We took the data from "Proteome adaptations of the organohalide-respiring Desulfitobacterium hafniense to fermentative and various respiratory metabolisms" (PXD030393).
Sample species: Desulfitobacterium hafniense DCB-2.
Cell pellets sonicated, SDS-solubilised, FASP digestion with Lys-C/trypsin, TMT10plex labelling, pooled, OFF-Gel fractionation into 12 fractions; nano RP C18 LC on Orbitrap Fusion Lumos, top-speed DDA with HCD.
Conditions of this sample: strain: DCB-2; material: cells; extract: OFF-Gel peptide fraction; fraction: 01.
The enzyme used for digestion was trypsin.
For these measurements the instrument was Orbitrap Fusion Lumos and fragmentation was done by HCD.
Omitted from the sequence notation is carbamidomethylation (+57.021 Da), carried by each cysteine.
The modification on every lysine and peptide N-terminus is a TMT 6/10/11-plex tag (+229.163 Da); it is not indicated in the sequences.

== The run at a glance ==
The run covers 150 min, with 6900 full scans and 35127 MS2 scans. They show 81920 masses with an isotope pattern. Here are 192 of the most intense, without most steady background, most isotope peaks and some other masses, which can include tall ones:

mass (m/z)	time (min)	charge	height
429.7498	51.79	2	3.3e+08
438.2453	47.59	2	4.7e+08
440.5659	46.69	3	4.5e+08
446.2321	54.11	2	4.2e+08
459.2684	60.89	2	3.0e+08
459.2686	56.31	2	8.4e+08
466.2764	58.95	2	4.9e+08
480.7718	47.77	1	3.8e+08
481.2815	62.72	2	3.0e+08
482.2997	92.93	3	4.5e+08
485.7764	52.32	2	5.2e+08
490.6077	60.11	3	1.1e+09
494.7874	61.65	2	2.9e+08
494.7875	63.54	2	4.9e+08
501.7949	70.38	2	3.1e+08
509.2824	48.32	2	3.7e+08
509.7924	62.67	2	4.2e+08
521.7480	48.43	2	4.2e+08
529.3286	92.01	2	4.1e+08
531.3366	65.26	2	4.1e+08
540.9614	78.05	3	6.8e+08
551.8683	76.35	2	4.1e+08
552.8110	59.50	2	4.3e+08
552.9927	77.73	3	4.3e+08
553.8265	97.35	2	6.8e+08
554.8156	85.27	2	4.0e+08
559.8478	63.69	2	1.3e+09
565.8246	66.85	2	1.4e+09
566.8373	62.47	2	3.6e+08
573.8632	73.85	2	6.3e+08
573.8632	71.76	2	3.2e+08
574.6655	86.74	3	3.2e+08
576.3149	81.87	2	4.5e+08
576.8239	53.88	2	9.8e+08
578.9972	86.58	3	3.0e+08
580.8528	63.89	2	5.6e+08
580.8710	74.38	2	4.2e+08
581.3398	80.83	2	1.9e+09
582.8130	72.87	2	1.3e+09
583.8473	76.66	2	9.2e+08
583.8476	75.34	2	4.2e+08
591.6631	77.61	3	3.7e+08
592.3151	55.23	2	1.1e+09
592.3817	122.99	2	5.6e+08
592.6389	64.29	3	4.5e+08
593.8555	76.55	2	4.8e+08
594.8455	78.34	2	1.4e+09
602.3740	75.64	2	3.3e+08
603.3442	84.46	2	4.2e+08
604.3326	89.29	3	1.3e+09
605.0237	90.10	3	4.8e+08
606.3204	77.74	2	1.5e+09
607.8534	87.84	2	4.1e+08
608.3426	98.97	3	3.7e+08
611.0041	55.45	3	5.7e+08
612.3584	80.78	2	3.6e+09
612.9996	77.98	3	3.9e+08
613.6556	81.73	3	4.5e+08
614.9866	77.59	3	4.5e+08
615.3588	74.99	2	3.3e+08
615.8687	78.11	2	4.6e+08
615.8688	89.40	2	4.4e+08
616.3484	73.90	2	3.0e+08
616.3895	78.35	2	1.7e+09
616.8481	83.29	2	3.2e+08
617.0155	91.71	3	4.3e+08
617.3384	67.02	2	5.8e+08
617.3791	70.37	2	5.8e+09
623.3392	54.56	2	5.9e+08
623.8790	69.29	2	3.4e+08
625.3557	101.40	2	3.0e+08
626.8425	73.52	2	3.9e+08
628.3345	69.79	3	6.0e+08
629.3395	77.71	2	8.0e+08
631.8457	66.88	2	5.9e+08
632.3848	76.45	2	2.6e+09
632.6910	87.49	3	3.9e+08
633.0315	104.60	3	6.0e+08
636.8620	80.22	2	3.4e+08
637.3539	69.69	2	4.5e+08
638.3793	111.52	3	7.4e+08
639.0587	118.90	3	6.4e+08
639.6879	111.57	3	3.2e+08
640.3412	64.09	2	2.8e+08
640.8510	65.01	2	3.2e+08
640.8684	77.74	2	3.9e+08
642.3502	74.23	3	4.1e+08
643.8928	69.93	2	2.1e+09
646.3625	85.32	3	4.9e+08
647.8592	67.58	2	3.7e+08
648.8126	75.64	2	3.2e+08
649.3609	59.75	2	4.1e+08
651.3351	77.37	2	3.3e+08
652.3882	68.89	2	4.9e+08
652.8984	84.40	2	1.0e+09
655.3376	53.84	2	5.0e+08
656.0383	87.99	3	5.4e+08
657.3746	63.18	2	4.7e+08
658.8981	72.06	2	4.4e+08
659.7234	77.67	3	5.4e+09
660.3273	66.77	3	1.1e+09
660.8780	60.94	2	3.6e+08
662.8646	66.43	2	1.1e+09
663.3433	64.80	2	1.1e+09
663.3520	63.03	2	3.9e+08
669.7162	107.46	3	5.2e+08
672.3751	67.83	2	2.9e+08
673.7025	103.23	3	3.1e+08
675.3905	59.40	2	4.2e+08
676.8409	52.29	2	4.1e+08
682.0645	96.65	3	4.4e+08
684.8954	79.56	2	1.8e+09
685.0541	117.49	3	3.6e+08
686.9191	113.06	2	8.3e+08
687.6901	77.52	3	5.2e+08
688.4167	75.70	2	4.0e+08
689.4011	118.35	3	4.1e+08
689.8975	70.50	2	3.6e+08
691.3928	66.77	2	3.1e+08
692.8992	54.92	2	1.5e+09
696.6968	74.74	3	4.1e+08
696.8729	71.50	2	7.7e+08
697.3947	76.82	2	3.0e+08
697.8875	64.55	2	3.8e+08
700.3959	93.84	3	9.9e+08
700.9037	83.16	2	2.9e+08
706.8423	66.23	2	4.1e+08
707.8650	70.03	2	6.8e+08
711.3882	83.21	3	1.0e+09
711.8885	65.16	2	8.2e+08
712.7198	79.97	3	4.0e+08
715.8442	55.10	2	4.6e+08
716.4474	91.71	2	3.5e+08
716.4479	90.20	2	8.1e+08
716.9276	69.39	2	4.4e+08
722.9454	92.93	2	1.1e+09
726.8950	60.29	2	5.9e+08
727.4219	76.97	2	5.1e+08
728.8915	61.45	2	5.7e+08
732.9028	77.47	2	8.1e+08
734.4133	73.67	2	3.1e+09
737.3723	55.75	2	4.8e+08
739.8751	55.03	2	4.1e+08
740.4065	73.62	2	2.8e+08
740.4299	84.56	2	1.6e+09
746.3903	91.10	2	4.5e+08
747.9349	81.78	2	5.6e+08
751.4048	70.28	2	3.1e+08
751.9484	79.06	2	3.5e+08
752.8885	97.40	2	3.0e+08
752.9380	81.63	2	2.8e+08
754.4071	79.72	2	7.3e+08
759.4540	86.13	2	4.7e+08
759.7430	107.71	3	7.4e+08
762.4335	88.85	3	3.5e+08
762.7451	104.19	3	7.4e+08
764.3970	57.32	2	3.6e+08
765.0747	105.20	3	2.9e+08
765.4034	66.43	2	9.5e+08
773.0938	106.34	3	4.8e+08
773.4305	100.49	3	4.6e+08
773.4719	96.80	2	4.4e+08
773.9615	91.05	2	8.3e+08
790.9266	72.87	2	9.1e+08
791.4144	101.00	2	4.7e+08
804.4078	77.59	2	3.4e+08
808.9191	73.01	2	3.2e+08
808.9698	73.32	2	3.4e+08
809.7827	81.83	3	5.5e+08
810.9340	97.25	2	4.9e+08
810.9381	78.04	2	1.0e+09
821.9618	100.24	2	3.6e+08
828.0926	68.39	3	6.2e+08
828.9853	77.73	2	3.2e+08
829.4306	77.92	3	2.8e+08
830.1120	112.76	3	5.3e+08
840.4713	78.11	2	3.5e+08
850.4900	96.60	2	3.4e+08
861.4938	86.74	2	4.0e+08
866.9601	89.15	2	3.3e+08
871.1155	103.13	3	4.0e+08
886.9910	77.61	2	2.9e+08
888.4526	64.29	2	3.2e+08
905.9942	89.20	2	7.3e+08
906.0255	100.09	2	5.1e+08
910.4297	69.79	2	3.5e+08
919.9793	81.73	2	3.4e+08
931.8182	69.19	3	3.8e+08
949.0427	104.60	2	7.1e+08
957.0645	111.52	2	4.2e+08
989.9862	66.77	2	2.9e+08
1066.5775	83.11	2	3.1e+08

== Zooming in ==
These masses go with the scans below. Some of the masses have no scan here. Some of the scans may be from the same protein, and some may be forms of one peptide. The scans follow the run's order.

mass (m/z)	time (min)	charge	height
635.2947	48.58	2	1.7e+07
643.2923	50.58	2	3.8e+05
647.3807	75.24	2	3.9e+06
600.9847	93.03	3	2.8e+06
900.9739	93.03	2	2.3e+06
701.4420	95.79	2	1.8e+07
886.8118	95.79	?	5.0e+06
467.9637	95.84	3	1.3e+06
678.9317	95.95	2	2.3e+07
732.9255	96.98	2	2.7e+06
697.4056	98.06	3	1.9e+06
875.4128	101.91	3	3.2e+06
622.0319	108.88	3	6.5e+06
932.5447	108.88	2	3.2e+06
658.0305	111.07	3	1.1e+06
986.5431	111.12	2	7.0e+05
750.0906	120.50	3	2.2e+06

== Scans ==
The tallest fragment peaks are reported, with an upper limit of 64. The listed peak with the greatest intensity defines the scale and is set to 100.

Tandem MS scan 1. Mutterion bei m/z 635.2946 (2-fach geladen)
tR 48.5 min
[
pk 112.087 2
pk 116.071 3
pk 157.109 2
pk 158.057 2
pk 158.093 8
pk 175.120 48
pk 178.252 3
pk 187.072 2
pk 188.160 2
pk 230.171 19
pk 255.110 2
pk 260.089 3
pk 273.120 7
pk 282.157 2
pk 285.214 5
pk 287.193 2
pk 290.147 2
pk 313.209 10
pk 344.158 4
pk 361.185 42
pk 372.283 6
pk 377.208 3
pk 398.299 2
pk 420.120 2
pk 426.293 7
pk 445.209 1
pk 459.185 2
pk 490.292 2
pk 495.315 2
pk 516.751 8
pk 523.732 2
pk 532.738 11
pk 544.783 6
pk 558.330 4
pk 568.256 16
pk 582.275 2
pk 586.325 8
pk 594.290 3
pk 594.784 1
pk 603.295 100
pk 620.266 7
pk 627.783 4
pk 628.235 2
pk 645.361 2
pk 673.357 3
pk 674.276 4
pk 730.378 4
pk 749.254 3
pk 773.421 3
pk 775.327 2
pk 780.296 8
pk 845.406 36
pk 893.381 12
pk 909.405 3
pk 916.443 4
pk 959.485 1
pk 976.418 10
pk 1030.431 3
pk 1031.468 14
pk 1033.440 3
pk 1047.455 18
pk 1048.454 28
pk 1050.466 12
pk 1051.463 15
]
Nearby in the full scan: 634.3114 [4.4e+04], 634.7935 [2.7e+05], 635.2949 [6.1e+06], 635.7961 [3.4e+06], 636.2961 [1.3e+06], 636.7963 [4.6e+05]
Peptide: M[Oxidation]LCSGDADR
Assignment confidence: 0.99
Close rivals: none in contention
From: Uncharacterized protein (Dhaf_2711, B8FWC5)
Peak identities: 175.120 (y_1), 290.147 (y_2), 361.185 (y_3), 620.266 (y_6), 780.296 (y_7), 893.381 (y_8), 377.208 (b_1), 490.292 (b_2), 909.405 (b_6), 157.109 (y_1-H2O), 158.093 (y_1-NH3), 273.120 (y_2-NH3), 344.158 (y_3-NH3), 459.185 (y_4-NH3), 426.293 (b_2-CH4SO), 586.325 (b_3-CH4SO), 673.357 (b_4-CH4SO), 730.378 (b_5-CH4SO), 845.406 (b_6-CH4SO), 916.443 (b_7-CH4SO), 1031.468 (b_8-CH4SO), 603.295 (prec-CH4SO++), 260.089 (int SGD), 420.120 (int CSGD), 112.087 (imm R-NH3), 230.171 (intact tag)

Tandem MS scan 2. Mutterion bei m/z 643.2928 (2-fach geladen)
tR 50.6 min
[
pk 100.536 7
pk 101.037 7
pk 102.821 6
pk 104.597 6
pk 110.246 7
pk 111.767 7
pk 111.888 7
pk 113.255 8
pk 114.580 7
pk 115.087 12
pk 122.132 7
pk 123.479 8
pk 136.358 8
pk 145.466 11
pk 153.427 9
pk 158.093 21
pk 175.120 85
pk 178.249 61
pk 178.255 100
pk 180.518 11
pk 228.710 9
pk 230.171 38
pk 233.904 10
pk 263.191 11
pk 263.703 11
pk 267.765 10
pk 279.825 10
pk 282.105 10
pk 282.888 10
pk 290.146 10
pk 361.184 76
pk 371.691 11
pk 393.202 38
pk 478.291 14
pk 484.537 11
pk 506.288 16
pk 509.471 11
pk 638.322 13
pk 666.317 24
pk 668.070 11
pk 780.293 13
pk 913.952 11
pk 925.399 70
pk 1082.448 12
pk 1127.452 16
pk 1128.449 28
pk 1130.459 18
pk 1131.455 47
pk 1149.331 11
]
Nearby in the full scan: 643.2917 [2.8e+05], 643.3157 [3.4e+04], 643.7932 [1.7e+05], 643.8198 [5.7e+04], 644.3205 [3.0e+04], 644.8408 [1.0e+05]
Compared with scan 1, this peptide measures about 16.00 Da heavier. The peaks in common include scan 1's y_1, y_2, y_3 and y_7. Shifted by that mass: scan 1's b_1 to 393.202, b_2 to 506.288, b_6 to 925.399.
Peptide: M[Dioxidation]LCSGDADR
Assignment confidence: 0.90
Close rivals: none in contention
From: Uncharacterized protein (Dhaf_2711, B8FWC5)
Peak identities: 175.120 (y_1), 290.146 (y_2), 361.184 (y_3), 780.293 (y_7), 393.202 (b_1), 506.288 (b_2), 666.317 (b_3), 925.399 (b_6), 158.093 (y_1-NH3), 478.291 (a_2), 638.322 (a_3), 230.171 (intact tag)

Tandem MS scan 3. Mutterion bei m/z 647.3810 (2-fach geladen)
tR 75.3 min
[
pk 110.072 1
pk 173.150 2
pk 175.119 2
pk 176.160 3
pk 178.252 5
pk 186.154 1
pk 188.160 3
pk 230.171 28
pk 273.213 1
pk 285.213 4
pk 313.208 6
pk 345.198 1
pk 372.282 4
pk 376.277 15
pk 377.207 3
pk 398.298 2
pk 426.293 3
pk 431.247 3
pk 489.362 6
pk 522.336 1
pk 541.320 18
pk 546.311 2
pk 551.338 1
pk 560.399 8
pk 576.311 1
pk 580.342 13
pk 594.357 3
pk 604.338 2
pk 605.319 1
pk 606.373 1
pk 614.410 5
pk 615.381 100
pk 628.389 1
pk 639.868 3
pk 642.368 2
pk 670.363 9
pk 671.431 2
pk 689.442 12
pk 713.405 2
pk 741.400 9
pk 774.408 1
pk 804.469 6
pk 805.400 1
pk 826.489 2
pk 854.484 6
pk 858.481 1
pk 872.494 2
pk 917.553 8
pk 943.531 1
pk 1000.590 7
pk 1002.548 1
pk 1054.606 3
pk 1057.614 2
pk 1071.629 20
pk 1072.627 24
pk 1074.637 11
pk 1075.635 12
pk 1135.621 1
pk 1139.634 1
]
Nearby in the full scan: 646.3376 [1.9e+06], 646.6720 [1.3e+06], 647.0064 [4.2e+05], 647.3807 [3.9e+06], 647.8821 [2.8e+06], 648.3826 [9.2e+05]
Peptide: M[Oxidation]LDEALK
Assignment confidence: 0.99
Close rivals: none in contention
From: Ribosomal protein L7AE family protein (Dhaf_0416, B8G1W0)
Peak identities: 376.277 (y_1), 489.362 (y_2), 560.399 (y_3), 689.442 (y_4), 804.469 (y_5), 917.553 (y_6), 377.207 (b_1), 605.319 (b_3), 805.400 (b_5), 671.431 (y_4-H2O), 426.293 (b_2-CH4SO), 541.320 (b_3-CH4SO), 670.363 (b_4-CH4SO), 741.400 (b_5-CH4SO), 854.484 (b_6-CH4SO), 615.381 (prec-CH4SO++), 230.171 (intact tag)

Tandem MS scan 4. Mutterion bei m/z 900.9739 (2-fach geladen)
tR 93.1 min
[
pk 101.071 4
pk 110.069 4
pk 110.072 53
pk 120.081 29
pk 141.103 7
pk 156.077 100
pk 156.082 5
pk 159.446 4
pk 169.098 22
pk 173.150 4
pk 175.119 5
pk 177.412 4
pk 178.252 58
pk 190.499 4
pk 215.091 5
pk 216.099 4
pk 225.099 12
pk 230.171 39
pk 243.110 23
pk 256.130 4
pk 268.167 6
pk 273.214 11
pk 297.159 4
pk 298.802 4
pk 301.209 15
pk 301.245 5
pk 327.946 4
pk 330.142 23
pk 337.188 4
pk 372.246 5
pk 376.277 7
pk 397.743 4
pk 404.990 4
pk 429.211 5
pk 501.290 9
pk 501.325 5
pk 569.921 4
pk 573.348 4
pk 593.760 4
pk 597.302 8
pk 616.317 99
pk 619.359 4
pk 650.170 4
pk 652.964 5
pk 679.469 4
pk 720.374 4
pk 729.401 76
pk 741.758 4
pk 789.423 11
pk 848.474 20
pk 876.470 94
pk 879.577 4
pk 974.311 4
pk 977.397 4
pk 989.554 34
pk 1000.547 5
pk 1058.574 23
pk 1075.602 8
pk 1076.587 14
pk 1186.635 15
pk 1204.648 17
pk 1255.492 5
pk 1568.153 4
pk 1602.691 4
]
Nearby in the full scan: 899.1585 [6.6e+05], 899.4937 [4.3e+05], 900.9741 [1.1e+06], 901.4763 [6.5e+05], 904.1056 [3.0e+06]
Peptide: AAEDLFLSQPAVSSH
Assignment confidence: 0.99
Close rivals: none in contention
From: Transcriptional regulator, LysR family (Dhaf_1148, B8G0Z2)
Peak identities: 156.077 (y_1), 243.110 (y_2), 330.142 (y_3), 429.211 (y_4), 597.302 (y_6), 301.209 (b_1), 372.246 (b_2), 501.290 (b_3), 616.317 (b_4), 729.401 (b_5), 876.470 (b_6), 989.554 (b_7), 1076.587 (b_8), 1204.648 (b_9), 225.099 (y_2-H2O), 1058.574 (b_8-H2O), 1186.635 (b_9-H2O), 273.214 (a_1), 848.474 (a_6), 141.103 (int PA-CO), 169.098 (int PA), 216.099 (int SQ), 268.167 (int PAV), 297.159 (int QPA), 101.071 (imm Q), 110.072 (imm H), 120.081 (imm F), 230.171 (intact tag)

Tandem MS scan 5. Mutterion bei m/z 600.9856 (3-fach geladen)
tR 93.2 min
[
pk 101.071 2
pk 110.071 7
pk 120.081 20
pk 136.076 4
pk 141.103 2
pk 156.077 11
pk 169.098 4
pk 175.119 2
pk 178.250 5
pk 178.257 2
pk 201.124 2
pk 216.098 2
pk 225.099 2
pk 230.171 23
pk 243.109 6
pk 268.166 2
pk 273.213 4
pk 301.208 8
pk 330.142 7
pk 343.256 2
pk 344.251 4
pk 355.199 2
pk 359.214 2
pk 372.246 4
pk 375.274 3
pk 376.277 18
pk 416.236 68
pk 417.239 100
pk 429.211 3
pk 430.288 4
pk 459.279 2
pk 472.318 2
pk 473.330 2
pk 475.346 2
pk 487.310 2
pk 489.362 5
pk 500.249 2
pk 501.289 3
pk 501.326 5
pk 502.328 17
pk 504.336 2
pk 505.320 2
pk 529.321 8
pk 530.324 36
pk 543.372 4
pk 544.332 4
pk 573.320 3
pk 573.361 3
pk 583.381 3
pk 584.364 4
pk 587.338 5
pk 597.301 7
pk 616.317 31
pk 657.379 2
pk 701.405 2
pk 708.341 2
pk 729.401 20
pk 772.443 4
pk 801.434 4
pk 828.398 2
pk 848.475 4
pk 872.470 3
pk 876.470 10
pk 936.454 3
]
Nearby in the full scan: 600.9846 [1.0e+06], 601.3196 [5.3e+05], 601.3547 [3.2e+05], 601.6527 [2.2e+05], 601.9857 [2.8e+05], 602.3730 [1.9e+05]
Same neutral mass as scan 4, at another charge and at about the same time. The peaks in common include scan 4's b_4, b_5, b_6, y_1, y_2, y_3, y_4 and y_6.
Peptide: AAEDLFLSQPAVSSH
Assignment confidence: 0.99
Close rivals: none in contention
From: Transcriptional regulator, LysR family (Dhaf_1148, B8G0Z2)
Peak identities: 156.077 (y_1), 243.109 (y_2), 330.142 (y_3), 429.211 (y_4), 500.249 (y_5), 597.301 (y_6), 301.208 (b_1), 372.246 (b_2), 501.289 (b_3), 616.317 (b_4), 729.401 (b_5), 876.470 (b_6), 225.099 (y_2-H2O), 273.213 (a_1), 344.251 (a_2), 701.405 (a_5), 848.475 (a_6), 268.166 (int PAV), 355.199 (int PAVS), 101.071 (imm Q), 110.071 (imm H), 120.081 (imm F), 230.171 (intact tag)

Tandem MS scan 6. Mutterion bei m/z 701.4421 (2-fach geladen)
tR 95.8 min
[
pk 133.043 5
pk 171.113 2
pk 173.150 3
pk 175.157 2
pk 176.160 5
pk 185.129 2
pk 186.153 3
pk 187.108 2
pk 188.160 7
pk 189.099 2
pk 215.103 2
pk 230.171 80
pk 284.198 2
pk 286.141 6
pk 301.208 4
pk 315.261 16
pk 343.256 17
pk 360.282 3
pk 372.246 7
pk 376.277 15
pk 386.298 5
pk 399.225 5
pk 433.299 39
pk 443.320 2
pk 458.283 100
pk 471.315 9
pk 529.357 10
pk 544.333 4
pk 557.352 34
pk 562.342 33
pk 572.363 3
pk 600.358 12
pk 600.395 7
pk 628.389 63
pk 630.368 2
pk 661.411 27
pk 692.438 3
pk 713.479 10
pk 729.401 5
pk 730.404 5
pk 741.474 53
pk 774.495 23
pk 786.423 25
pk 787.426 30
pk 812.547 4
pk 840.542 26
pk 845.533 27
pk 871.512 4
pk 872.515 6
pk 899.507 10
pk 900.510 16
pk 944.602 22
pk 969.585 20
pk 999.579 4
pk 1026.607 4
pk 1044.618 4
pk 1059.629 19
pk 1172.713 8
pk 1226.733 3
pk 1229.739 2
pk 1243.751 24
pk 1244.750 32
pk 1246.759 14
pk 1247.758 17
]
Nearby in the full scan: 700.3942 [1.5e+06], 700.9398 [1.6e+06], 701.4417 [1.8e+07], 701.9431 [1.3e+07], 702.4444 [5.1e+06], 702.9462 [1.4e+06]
Peptide: LDVALVEGK
Assignment confidence: 0.99
Close rivals: none in contention
From: Transcriptional regulator, LysR family (Dhaf_1148, B8G0Z2)
Peak identities: 376.277 (y_1), 433.299 (y_2), 562.342 (y_3), 661.411 (y_4), 774.495 (y_5), 845.533 (y_6), 944.602 (y_7), 1059.629 (y_8), 343.256 (b_1), 458.283 (b_2), 557.352 (b_3), 628.389 (b_4), 741.474 (b_5), 840.542 (b_6), 969.585 (b_7), 1026.607 (b_8), 544.333 (y_3-H2O), 315.261 (a_1), 529.357 (a_3), 600.395 (a_4), 713.479 (a_5), 812.547 (a_6), 692.438 (prec-H2O++), 171.113 (int VA), 185.129 (int AL), 187.108 (int DV-CO), 215.103 (int DV), 284.198 (int VAL), 286.141 (int DVA), 399.225 (int DVAL), 230.171 (intact tag)

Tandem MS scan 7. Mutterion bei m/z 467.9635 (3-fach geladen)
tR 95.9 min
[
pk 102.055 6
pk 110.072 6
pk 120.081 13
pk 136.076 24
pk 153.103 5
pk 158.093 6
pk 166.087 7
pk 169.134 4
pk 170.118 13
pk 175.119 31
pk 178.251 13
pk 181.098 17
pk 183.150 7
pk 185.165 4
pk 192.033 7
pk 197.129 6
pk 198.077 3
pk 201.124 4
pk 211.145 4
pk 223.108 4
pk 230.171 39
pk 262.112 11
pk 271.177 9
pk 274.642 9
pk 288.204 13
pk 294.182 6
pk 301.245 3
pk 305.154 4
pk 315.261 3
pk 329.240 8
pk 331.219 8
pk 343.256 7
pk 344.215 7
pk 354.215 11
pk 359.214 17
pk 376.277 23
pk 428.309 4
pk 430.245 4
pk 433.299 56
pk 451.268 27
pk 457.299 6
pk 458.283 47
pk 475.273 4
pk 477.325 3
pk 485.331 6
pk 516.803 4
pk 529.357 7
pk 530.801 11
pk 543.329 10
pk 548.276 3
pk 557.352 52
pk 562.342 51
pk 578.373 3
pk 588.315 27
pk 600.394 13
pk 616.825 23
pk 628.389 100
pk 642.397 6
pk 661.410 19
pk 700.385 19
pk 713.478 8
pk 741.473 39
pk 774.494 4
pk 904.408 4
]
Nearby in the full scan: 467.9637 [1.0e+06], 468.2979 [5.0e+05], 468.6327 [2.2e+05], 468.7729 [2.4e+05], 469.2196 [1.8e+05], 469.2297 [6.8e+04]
The same neutral mass as scan 6, at another charge and at about the same time. Recurring here: that scan's b_3, b_4, b_5, y_1, y_2, y_3, y_4 and y_5.
Peptide: LDVALVEGK
Assignment confidence: 0.99
Close rivals: none in contention
From: Transcriptional regulator, LysR family (Dhaf_1148, B8G0Z2)
Peak identities: 376.277 (y_1), 433.299 (y_2), 562.342 (y_3), 661.410 (y_4), 774.494 (y_5), 343.256 (b_1), 458.283 (b_2), 557.352 (b_3), 628.389 (b_4), 741.473 (b_5), 315.261 (a_1), 529.357 (a_3), 600.394 (a_4), 713.478 (a_5), 102.055 (imm E), 230.171 (intact tag)

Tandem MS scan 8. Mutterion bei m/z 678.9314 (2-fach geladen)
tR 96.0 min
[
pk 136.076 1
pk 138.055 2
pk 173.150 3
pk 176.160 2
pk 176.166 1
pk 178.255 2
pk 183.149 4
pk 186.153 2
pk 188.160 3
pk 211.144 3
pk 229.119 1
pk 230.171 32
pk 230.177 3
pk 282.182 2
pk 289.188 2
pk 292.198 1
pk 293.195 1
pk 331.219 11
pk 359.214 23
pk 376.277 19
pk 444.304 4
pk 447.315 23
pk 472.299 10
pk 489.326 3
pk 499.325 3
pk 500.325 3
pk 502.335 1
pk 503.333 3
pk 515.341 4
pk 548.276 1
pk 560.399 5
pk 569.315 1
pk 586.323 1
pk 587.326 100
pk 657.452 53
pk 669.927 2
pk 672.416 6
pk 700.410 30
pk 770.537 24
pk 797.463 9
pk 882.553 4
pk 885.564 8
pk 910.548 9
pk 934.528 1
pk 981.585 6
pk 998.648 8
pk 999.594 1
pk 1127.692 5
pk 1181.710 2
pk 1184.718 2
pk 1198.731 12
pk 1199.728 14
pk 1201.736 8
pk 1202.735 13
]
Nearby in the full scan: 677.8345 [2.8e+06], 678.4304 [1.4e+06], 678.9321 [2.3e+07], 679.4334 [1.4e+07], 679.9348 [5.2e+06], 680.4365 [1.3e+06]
Peptide: ELLDPLAK
Assignment confidence: 0.60
Close rivals: ELDLLPAK (0.10); other (0.30)
Peak identities (first sequence): 376.277 (y_1), 447.315 (y_2), 560.399 (y_3), 657.452 (y_4), 885.564 (y_6), 998.648 (y_7), 359.214 (b_1), 472.299 (b_2), 700.410 (b_4), 797.463 (b_5), 910.548 (b_6), 981.585 (b_7), 331.219 (a_1), 444.304 (a_2), 672.416 (a_4), 882.553 (a_6), 669.927 (prec-H2O++), 183.149 (int PL-CO), 211.144 (int PL), 229.119 (int LD), 282.182 (int PLA), 230.171 (intact tag)

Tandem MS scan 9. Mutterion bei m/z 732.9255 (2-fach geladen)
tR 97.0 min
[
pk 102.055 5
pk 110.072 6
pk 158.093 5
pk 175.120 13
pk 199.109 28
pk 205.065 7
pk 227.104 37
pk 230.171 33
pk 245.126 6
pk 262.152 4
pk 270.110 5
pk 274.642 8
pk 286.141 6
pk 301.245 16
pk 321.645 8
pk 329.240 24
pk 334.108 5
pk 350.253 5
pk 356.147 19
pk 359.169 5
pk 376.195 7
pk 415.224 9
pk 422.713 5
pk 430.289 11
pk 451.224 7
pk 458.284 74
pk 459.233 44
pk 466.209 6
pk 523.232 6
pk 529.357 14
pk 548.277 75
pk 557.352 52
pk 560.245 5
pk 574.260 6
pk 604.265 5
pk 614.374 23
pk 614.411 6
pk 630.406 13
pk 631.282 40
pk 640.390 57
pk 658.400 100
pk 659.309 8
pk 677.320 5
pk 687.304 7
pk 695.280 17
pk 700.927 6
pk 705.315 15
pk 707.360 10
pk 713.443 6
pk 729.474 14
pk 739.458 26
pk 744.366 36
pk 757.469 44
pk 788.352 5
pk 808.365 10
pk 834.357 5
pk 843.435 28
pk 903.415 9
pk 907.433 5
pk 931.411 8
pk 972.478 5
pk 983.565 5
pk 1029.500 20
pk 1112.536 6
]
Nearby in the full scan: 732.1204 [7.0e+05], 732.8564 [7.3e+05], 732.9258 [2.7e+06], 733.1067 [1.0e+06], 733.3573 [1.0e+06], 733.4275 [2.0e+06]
Peptide: no reliable match

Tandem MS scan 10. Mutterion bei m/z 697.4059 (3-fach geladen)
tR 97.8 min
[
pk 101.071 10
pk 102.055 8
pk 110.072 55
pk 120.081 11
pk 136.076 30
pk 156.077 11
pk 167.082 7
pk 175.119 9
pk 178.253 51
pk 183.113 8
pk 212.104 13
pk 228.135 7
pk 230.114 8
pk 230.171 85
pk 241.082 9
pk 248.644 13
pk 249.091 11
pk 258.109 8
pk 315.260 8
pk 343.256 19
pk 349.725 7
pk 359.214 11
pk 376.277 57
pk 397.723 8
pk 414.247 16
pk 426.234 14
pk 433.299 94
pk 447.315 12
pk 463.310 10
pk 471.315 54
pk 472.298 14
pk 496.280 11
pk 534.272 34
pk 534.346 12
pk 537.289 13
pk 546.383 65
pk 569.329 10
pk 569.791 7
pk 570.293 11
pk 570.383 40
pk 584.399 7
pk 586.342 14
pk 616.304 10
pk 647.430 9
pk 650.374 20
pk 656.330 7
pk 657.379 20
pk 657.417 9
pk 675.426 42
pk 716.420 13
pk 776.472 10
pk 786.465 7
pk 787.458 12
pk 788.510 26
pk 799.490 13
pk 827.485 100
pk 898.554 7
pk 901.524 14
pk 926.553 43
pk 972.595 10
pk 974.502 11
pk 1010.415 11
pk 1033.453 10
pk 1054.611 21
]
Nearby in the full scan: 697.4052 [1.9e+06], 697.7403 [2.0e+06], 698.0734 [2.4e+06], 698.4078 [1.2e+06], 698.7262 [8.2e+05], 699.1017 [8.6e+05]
Peptide: IQVQEVQTM[Oxidation]LELGK
Assignment confidence: 0.99
Close rivals: none in contention
From: Ribosomal protein L7AE family protein (Dhaf_0416, B8G1W0)
Peak identities: 376.277 (y_1), 433.299 (y_2), 546.383 (y_3), 675.426 (y_4), 788.510 (y_5), 343.256 (b_1), 471.315 (b_2), 570.383 (b_3), 827.485 (b_5), 926.553 (b_6), 1054.611 (b_7), 657.417 (y_4-H2O), 972.595 (y_7-CH4SO), 315.260 (a_1), 799.490 (a_5), 898.554 (a_6), 212.104 (int QT-H2O), 228.135 (int QV), 230.114 (int QT), 249.091 (int TM[Oxidation]), 258.109 (int QE), 101.071 (imm Q), 102.055 (imm E), 230.171 (intact tag)

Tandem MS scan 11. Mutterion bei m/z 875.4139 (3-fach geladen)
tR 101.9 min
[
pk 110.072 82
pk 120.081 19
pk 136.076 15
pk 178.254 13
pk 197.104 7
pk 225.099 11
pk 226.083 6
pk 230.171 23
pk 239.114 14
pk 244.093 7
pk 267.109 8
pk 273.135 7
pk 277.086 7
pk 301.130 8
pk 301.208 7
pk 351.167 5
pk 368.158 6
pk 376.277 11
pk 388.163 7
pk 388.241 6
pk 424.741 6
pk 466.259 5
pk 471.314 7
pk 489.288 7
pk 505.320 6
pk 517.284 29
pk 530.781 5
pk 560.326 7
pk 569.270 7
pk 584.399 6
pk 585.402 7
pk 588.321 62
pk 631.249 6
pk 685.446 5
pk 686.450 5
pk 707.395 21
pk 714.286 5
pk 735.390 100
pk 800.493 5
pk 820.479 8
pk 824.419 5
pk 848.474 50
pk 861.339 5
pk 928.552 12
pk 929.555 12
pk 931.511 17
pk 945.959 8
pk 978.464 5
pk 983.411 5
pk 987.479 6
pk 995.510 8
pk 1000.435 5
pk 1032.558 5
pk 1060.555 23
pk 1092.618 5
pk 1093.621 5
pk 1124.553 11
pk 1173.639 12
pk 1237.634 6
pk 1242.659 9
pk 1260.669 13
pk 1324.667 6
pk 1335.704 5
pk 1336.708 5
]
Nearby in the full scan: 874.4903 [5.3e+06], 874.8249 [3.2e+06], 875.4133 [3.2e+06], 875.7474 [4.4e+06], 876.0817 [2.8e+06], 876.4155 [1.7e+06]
Peptide: ASEAFLM[Oxidation]ELSHYSQDTHENGL
Assignment confidence: 0.99
Close rivals: none in contention
From: Transcriptional regulator, LysR family (Dhaf_1148, B8G0Z2)
Peak identities: 569.270 (y_5), 1000.435 (y_9), 301.208 (b_1), 388.241 (b_2), 517.284 (b_3), 588.321 (b_4), 735.390 (b_5), 848.474 (b_6), 995.510 (b_7), 1124.553 (b_8), 1237.634 (b_9), 1324.667 (b_10), 983.411 (y_9-NH3), 931.511 (b_7-CH4SO), 1060.555 (b_8-CH4SO), 1173.639 (b_9-CH4SO), 1260.669 (b_10-CH4SO), 489.288 (a_3), 560.326 (a_4), 707.395 (a_5), 820.479 (a_6), 197.104 (int SH-CO), 225.099 (int SH), 239.114 (int TH), 244.093 (int QD), 267.109 (int HE), 273.135 (int HY-CO), 277.086 (int M[Oxidation]E), 301.130 (int HY), 368.158 (int THE), 388.163 (int SHY), 110.072 (imm H), 120.081 (imm F), 136.076 (imm Y), 230.171 (intact tag)

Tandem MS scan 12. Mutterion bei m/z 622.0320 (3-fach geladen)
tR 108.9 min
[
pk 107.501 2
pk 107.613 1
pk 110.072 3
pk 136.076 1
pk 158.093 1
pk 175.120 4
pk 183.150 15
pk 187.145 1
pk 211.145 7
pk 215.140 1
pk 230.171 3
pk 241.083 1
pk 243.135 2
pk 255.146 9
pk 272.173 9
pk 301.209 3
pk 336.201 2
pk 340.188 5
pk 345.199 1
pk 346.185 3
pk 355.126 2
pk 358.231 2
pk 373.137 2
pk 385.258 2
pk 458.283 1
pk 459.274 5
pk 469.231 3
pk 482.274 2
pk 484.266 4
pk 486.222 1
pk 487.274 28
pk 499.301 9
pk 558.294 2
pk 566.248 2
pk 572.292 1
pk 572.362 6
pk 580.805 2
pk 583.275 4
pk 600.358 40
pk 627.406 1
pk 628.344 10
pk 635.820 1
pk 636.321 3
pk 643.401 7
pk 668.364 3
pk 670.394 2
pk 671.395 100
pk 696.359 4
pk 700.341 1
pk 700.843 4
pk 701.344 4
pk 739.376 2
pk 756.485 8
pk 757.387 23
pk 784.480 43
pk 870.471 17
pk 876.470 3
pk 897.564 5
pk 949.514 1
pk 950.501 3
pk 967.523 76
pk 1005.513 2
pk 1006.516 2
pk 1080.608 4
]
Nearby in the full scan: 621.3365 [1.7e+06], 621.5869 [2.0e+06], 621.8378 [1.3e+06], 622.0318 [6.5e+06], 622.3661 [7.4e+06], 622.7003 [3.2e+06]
Peptide: AGEIAIIPLEENLPR
Assignment confidence: 0.99
Close rivals: none in contention
From: Transcriptional regulator, LysR family (Dhaf_1148, B8G0Z2)
Peak identities: 175.120 (y_1), 272.173 (y_2), 385.258 (y_3), 499.301 (y_4), 628.344 (y_5), 757.387 (y_6), 870.471 (y_7), 967.523 (y_8), 484.266 (y_8++), 1080.608 (y_9), 301.209 (b_1), 358.231 (b_2), 487.274 (b_3), 600.358 (b_4), 671.395 (b_5), 784.480 (b_6), 897.564 (b_7), 158.093 (y_1-NH3), 255.146 (y_2-NH3), 482.274 (y_4-NH3), 739.376 (y_6-H2O), 949.514 (y_8-H2O), 950.501 (y_8-NH3), 459.274 (a_3), 572.362 (a_4), 643.401 (a_5), 756.485 (a_6), 183.150 (int IP-CO), 211.145 (int IP), 215.140 (int EI-CO), 243.135 (int EI), 340.188 (int PLE), 355.126 (int EEN-H2O), 373.137 (int EEN), 469.231 (int PLEE), 486.222 (int LEEN), 583.275 (int PLEEN), 696.359 (int PLEENL), 230.171 (intact tag)

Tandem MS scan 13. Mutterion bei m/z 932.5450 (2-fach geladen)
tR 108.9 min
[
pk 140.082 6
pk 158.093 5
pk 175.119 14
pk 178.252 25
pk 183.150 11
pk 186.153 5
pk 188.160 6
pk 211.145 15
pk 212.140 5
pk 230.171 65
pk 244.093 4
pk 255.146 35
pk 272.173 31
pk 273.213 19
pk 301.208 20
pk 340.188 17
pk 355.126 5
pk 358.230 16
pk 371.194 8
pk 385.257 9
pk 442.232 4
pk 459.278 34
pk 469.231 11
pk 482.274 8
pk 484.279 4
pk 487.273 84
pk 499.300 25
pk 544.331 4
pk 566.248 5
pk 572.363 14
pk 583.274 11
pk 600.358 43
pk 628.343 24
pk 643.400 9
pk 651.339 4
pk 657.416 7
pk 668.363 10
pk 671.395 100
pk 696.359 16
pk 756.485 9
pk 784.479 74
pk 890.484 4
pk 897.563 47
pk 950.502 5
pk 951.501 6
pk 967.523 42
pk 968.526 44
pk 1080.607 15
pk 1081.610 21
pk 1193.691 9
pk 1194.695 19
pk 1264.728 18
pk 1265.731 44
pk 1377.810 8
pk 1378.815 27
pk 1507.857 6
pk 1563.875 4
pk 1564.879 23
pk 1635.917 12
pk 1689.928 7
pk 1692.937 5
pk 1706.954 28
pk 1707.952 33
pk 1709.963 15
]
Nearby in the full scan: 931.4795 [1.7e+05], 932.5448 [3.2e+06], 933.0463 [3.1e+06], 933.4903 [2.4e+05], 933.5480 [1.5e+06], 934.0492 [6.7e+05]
The same neutral mass as scan 12, in a different charge state and at about the same time. The peaks in common include that scan's b_7, y_1, y_2, y_3, y_4, y_5, y_8 and y_9.
Peptide: AGEIAIIPLEENLPR
Assignment confidence: 0.99
Close rivals: none in contention
From: Transcriptional regulator, LysR family (Dhaf_1148, B8G0Z2)
Peak identities: 175.119 (y_1), 272.173 (y_2), 385.257 (y_3), 499.300 (y_4), 628.343 (y_5), 967.523 (y_8), 1080.607 (y_9), 1193.691 (y_10), 1264.728 (y_11), 1377.810 (y_12), 1563.875 (y_14), 301.208 (b_1), 358.230 (b_2), 487.273 (b_3), 600.358 (b_4), 671.395 (b_5), 784.479 (b_6), 897.563 (b_7), 158.093 (y_1-NH3), 255.146 (y_2-NH3), 482.274 (y_4-NH3), 950.502 (y_8-NH3), 273.213 (a_1), 459.278 (a_3), 572.363 (a_4), 643.400 (a_5), 756.485 (a_6), 183.150 (int IP-CO), 211.145 (int IP), 244.093 (int EN), 340.188 (int PLE), 371.194 (int GEIA), 469.231 (int PLEE), 583.274 (int PLEEN), 696.359 (int PLEENL), 230.171 (intact tag), 968.526 (y_8 iso1)

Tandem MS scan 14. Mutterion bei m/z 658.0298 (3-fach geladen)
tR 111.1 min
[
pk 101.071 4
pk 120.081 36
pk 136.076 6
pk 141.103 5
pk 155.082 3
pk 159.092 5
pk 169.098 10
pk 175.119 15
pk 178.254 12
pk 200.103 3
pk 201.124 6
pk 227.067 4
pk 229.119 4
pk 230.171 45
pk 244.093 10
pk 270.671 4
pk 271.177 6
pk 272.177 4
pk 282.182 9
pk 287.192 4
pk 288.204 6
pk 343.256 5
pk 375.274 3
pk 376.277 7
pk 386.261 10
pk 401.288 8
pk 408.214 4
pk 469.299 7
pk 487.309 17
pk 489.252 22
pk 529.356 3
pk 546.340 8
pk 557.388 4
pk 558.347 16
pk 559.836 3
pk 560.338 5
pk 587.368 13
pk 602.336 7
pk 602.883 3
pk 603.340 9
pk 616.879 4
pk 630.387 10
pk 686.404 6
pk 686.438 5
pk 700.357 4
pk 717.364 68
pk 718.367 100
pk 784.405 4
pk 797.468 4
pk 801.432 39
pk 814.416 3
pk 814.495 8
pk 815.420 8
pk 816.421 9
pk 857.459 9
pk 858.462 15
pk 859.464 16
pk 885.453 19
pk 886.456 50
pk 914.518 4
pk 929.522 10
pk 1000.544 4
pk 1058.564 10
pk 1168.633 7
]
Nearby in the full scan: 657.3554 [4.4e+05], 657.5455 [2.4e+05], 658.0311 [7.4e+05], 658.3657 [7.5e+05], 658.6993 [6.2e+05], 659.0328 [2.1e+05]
Peptide: GVTAQDLEDQVWILR
Assignment confidence: 0.99
Close rivals: none in contention
From: Transcriptional regulator, LysR family (Dhaf_1148, B8G0Z2)
Peak identities: 175.119 (y_1), 288.204 (y_2), 401.288 (y_3), 587.368 (y_4), 686.438 (y_5), 814.495 (y_6), 929.522 (y_7), 1058.564 (y_8), 287.192 (b_1), 386.261 (b_2), 487.309 (b_3), 558.347 (b_4), 686.404 (b_5), 801.432 (b_6), 914.518 (b_7), 271.177 (y_2-NH3), 797.468 (y_6-NH3), 469.299 (b_3-H2O), 784.405 (b_6-NH3), 101.071 (imm Q), 159.092 (imm W), 230.171 (intact tag)

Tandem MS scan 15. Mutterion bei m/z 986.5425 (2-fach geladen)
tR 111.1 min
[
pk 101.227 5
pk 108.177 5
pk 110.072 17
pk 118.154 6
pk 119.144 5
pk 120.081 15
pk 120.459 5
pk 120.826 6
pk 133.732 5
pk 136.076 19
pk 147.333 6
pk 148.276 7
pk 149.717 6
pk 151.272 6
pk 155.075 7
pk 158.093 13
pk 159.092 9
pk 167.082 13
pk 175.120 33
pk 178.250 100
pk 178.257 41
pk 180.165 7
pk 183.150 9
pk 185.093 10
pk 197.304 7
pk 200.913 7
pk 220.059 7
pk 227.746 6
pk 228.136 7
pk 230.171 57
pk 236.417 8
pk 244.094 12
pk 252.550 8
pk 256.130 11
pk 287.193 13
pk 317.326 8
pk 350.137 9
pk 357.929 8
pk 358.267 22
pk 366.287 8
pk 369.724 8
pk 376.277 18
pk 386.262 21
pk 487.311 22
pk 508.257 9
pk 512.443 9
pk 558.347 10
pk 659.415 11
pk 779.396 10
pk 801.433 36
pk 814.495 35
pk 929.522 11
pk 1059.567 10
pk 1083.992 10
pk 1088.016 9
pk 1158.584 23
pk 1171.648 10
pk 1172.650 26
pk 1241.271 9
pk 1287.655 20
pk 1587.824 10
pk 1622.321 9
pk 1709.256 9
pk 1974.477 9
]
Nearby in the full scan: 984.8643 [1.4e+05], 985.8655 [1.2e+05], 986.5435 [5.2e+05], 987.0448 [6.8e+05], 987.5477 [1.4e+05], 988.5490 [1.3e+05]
The same neutral mass as scan 14, at another charge and at about the same time. Shared peaks include scan 14's b_1, b_2, b_3, b_4, b_6, y_1, y_6 and y_7.
Peptide: GVTAQDLEDQVWILR
Assignment confidence: 0.99
Close rivals: none in contention
From: Transcriptional regulator, LysR family (Dhaf_1148, B8G0Z2)
Peak identities: 175.120 (y_1), 814.495 (y_6), 929.522 (y_7), 1171.648 (y_9), 287.193 (b_1), 386.262 (b_2), 487.311 (b_3), 558.347 (b_4), 801.433 (b_6), 1158.584 (b_9), 158.093 (y_1-NH3), 358.267 (a_2), 159.092 (imm W), 230.171 (intact tag)

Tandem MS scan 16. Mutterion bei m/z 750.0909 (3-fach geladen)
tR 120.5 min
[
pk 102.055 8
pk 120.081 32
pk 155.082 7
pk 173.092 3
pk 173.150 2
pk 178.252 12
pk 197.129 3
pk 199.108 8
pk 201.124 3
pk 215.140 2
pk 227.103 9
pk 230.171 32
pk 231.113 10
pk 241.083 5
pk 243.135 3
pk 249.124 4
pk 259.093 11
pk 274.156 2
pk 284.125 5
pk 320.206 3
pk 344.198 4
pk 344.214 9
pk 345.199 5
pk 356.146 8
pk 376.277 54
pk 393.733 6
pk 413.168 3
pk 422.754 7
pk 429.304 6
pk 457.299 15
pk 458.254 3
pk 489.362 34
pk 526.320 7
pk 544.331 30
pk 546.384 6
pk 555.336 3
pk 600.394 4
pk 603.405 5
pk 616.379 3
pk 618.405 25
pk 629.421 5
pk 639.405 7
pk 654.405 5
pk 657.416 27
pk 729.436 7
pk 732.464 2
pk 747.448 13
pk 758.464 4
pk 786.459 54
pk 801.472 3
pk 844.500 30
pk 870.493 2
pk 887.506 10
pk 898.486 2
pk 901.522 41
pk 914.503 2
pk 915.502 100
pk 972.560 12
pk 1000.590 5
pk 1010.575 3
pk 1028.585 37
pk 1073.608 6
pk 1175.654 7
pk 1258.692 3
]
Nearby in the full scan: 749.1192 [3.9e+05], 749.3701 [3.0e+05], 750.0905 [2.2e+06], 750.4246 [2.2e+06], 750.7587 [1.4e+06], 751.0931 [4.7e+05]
Peptide: NISIEELFTAGPEELK
Assignment confidence: 0.99
Close rivals: none in contention
From: Uncharacterized protein (Dhaf_0672, B8FVV1)
Peak identities: 376.277 (y_1), 489.362 (y_2), 618.405 (y_3), 747.448 (y_4), 844.500 (y_5), 422.754 (y_5++), 901.522 (y_6), 972.560 (y_7), 1073.608 (y_8), 344.214 (b_1), 457.299 (b_2), 544.331 (b_3), 657.416 (b_4), 786.459 (b_5), 915.502 (b_6), 1028.585 (b_7), 1175.654 (b_8), 600.394 (y_3-H2O), 729.436 (y_4-H2O), 526.320 (b_3-H2O), 639.405 (b_4-H2O), 1010.575 (b_7-H2O), 1258.692 (b_9-H2O), 429.304 (a_2), 629.421 (a_4), 758.464 (a_5), 887.506 (a_6), 1000.590 (a_7), 155.082 (int GP), 173.092 (int TA), 199.108 (int PE-CO), 201.124 (int IS), 215.140 (int IE-CO), 227.103 (int PE), 231.113 (int FT-H2O), 241.083 (int EE-H2O), 243.135 (int IE), 249.124 (int FT), 259.093 (int EE), 284.125 (int GPE), 356.146 (int PEE), 413.168 (int GPEE), 102.055 (imm E), 120.081 (imm F), 230.171 (intact tag)

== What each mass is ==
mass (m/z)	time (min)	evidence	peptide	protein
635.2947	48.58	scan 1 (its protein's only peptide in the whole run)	M[Oxidation]LCSGDADR	Uncharacterized protein (B8FWC5) (rests on one peptide)
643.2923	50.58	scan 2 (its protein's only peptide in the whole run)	M[Dioxidation]LCSGDADR	Uncharacterized protein (B8FWC5) (rests on one peptide)
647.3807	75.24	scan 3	M[Oxidation]LDEALK	Ribosomal protein L7AE family protein (B8G1W0)
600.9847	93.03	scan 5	AAEDLFLSQPAVSSH	Transcriptional regulator, LysR family (B8G0Z2)
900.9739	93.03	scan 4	AAEDLFLSQPAVSSH	Transcriptional regulator, LysR family (B8G0Z2)
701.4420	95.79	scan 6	LDVALVEGK	Transcriptional regulator, LysR family (B8G0Z2)
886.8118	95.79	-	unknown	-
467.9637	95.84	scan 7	LDVALVEGK	Transcriptional regulator, LysR family (B8G0Z2)
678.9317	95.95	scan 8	ELLDPLAK (uncertain)	-
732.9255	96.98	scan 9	unknown	-
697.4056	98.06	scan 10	IQVQEVQTM[Oxidation]LELGK	Ribosomal protein L7AE family protein (B8G1W0)
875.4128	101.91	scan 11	ASEAFLM[Oxidation]ELSHYSQDTHENGL	Transcriptional regulator, LysR family (B8G0Z2)
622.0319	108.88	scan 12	AGEIAIIPLEENLPR	Transcriptional regulator, LysR family (B8G0Z2)
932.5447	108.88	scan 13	AGEIAIIPLEENLPR	Transcriptional regulator, LysR family (B8G0Z2)
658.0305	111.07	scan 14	GVTAQDLEDQVWILR	Transcriptional regulator, LysR family (B8G0Z2)
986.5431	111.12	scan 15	GVTAQDLEDQVWILR	Transcriptional regulator, LysR family (B8G0Z2)
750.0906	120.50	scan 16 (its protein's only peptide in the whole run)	NISIEELFTAGPEELK	Uncharacterized protein (B8FVV1) (rests on one peptide)

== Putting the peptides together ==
- Scans 3 and 10: 2 peptides of Ribosomal protein L7AE family protein (Dhaf_0416, B8G1W0). These scans cover residues 1-7 and 54-67 of its 83 residues.
- Scans 4, 5, 6, 7, 11, 12, 13, 14 and 15: 5 peptides of Transcriptional regulator, LysR family (Dhaf_1148, B8G0Z2). These scans cover residues 21-35, 141-149, 180-194, 251-265 and 283-303 of its 303 residues.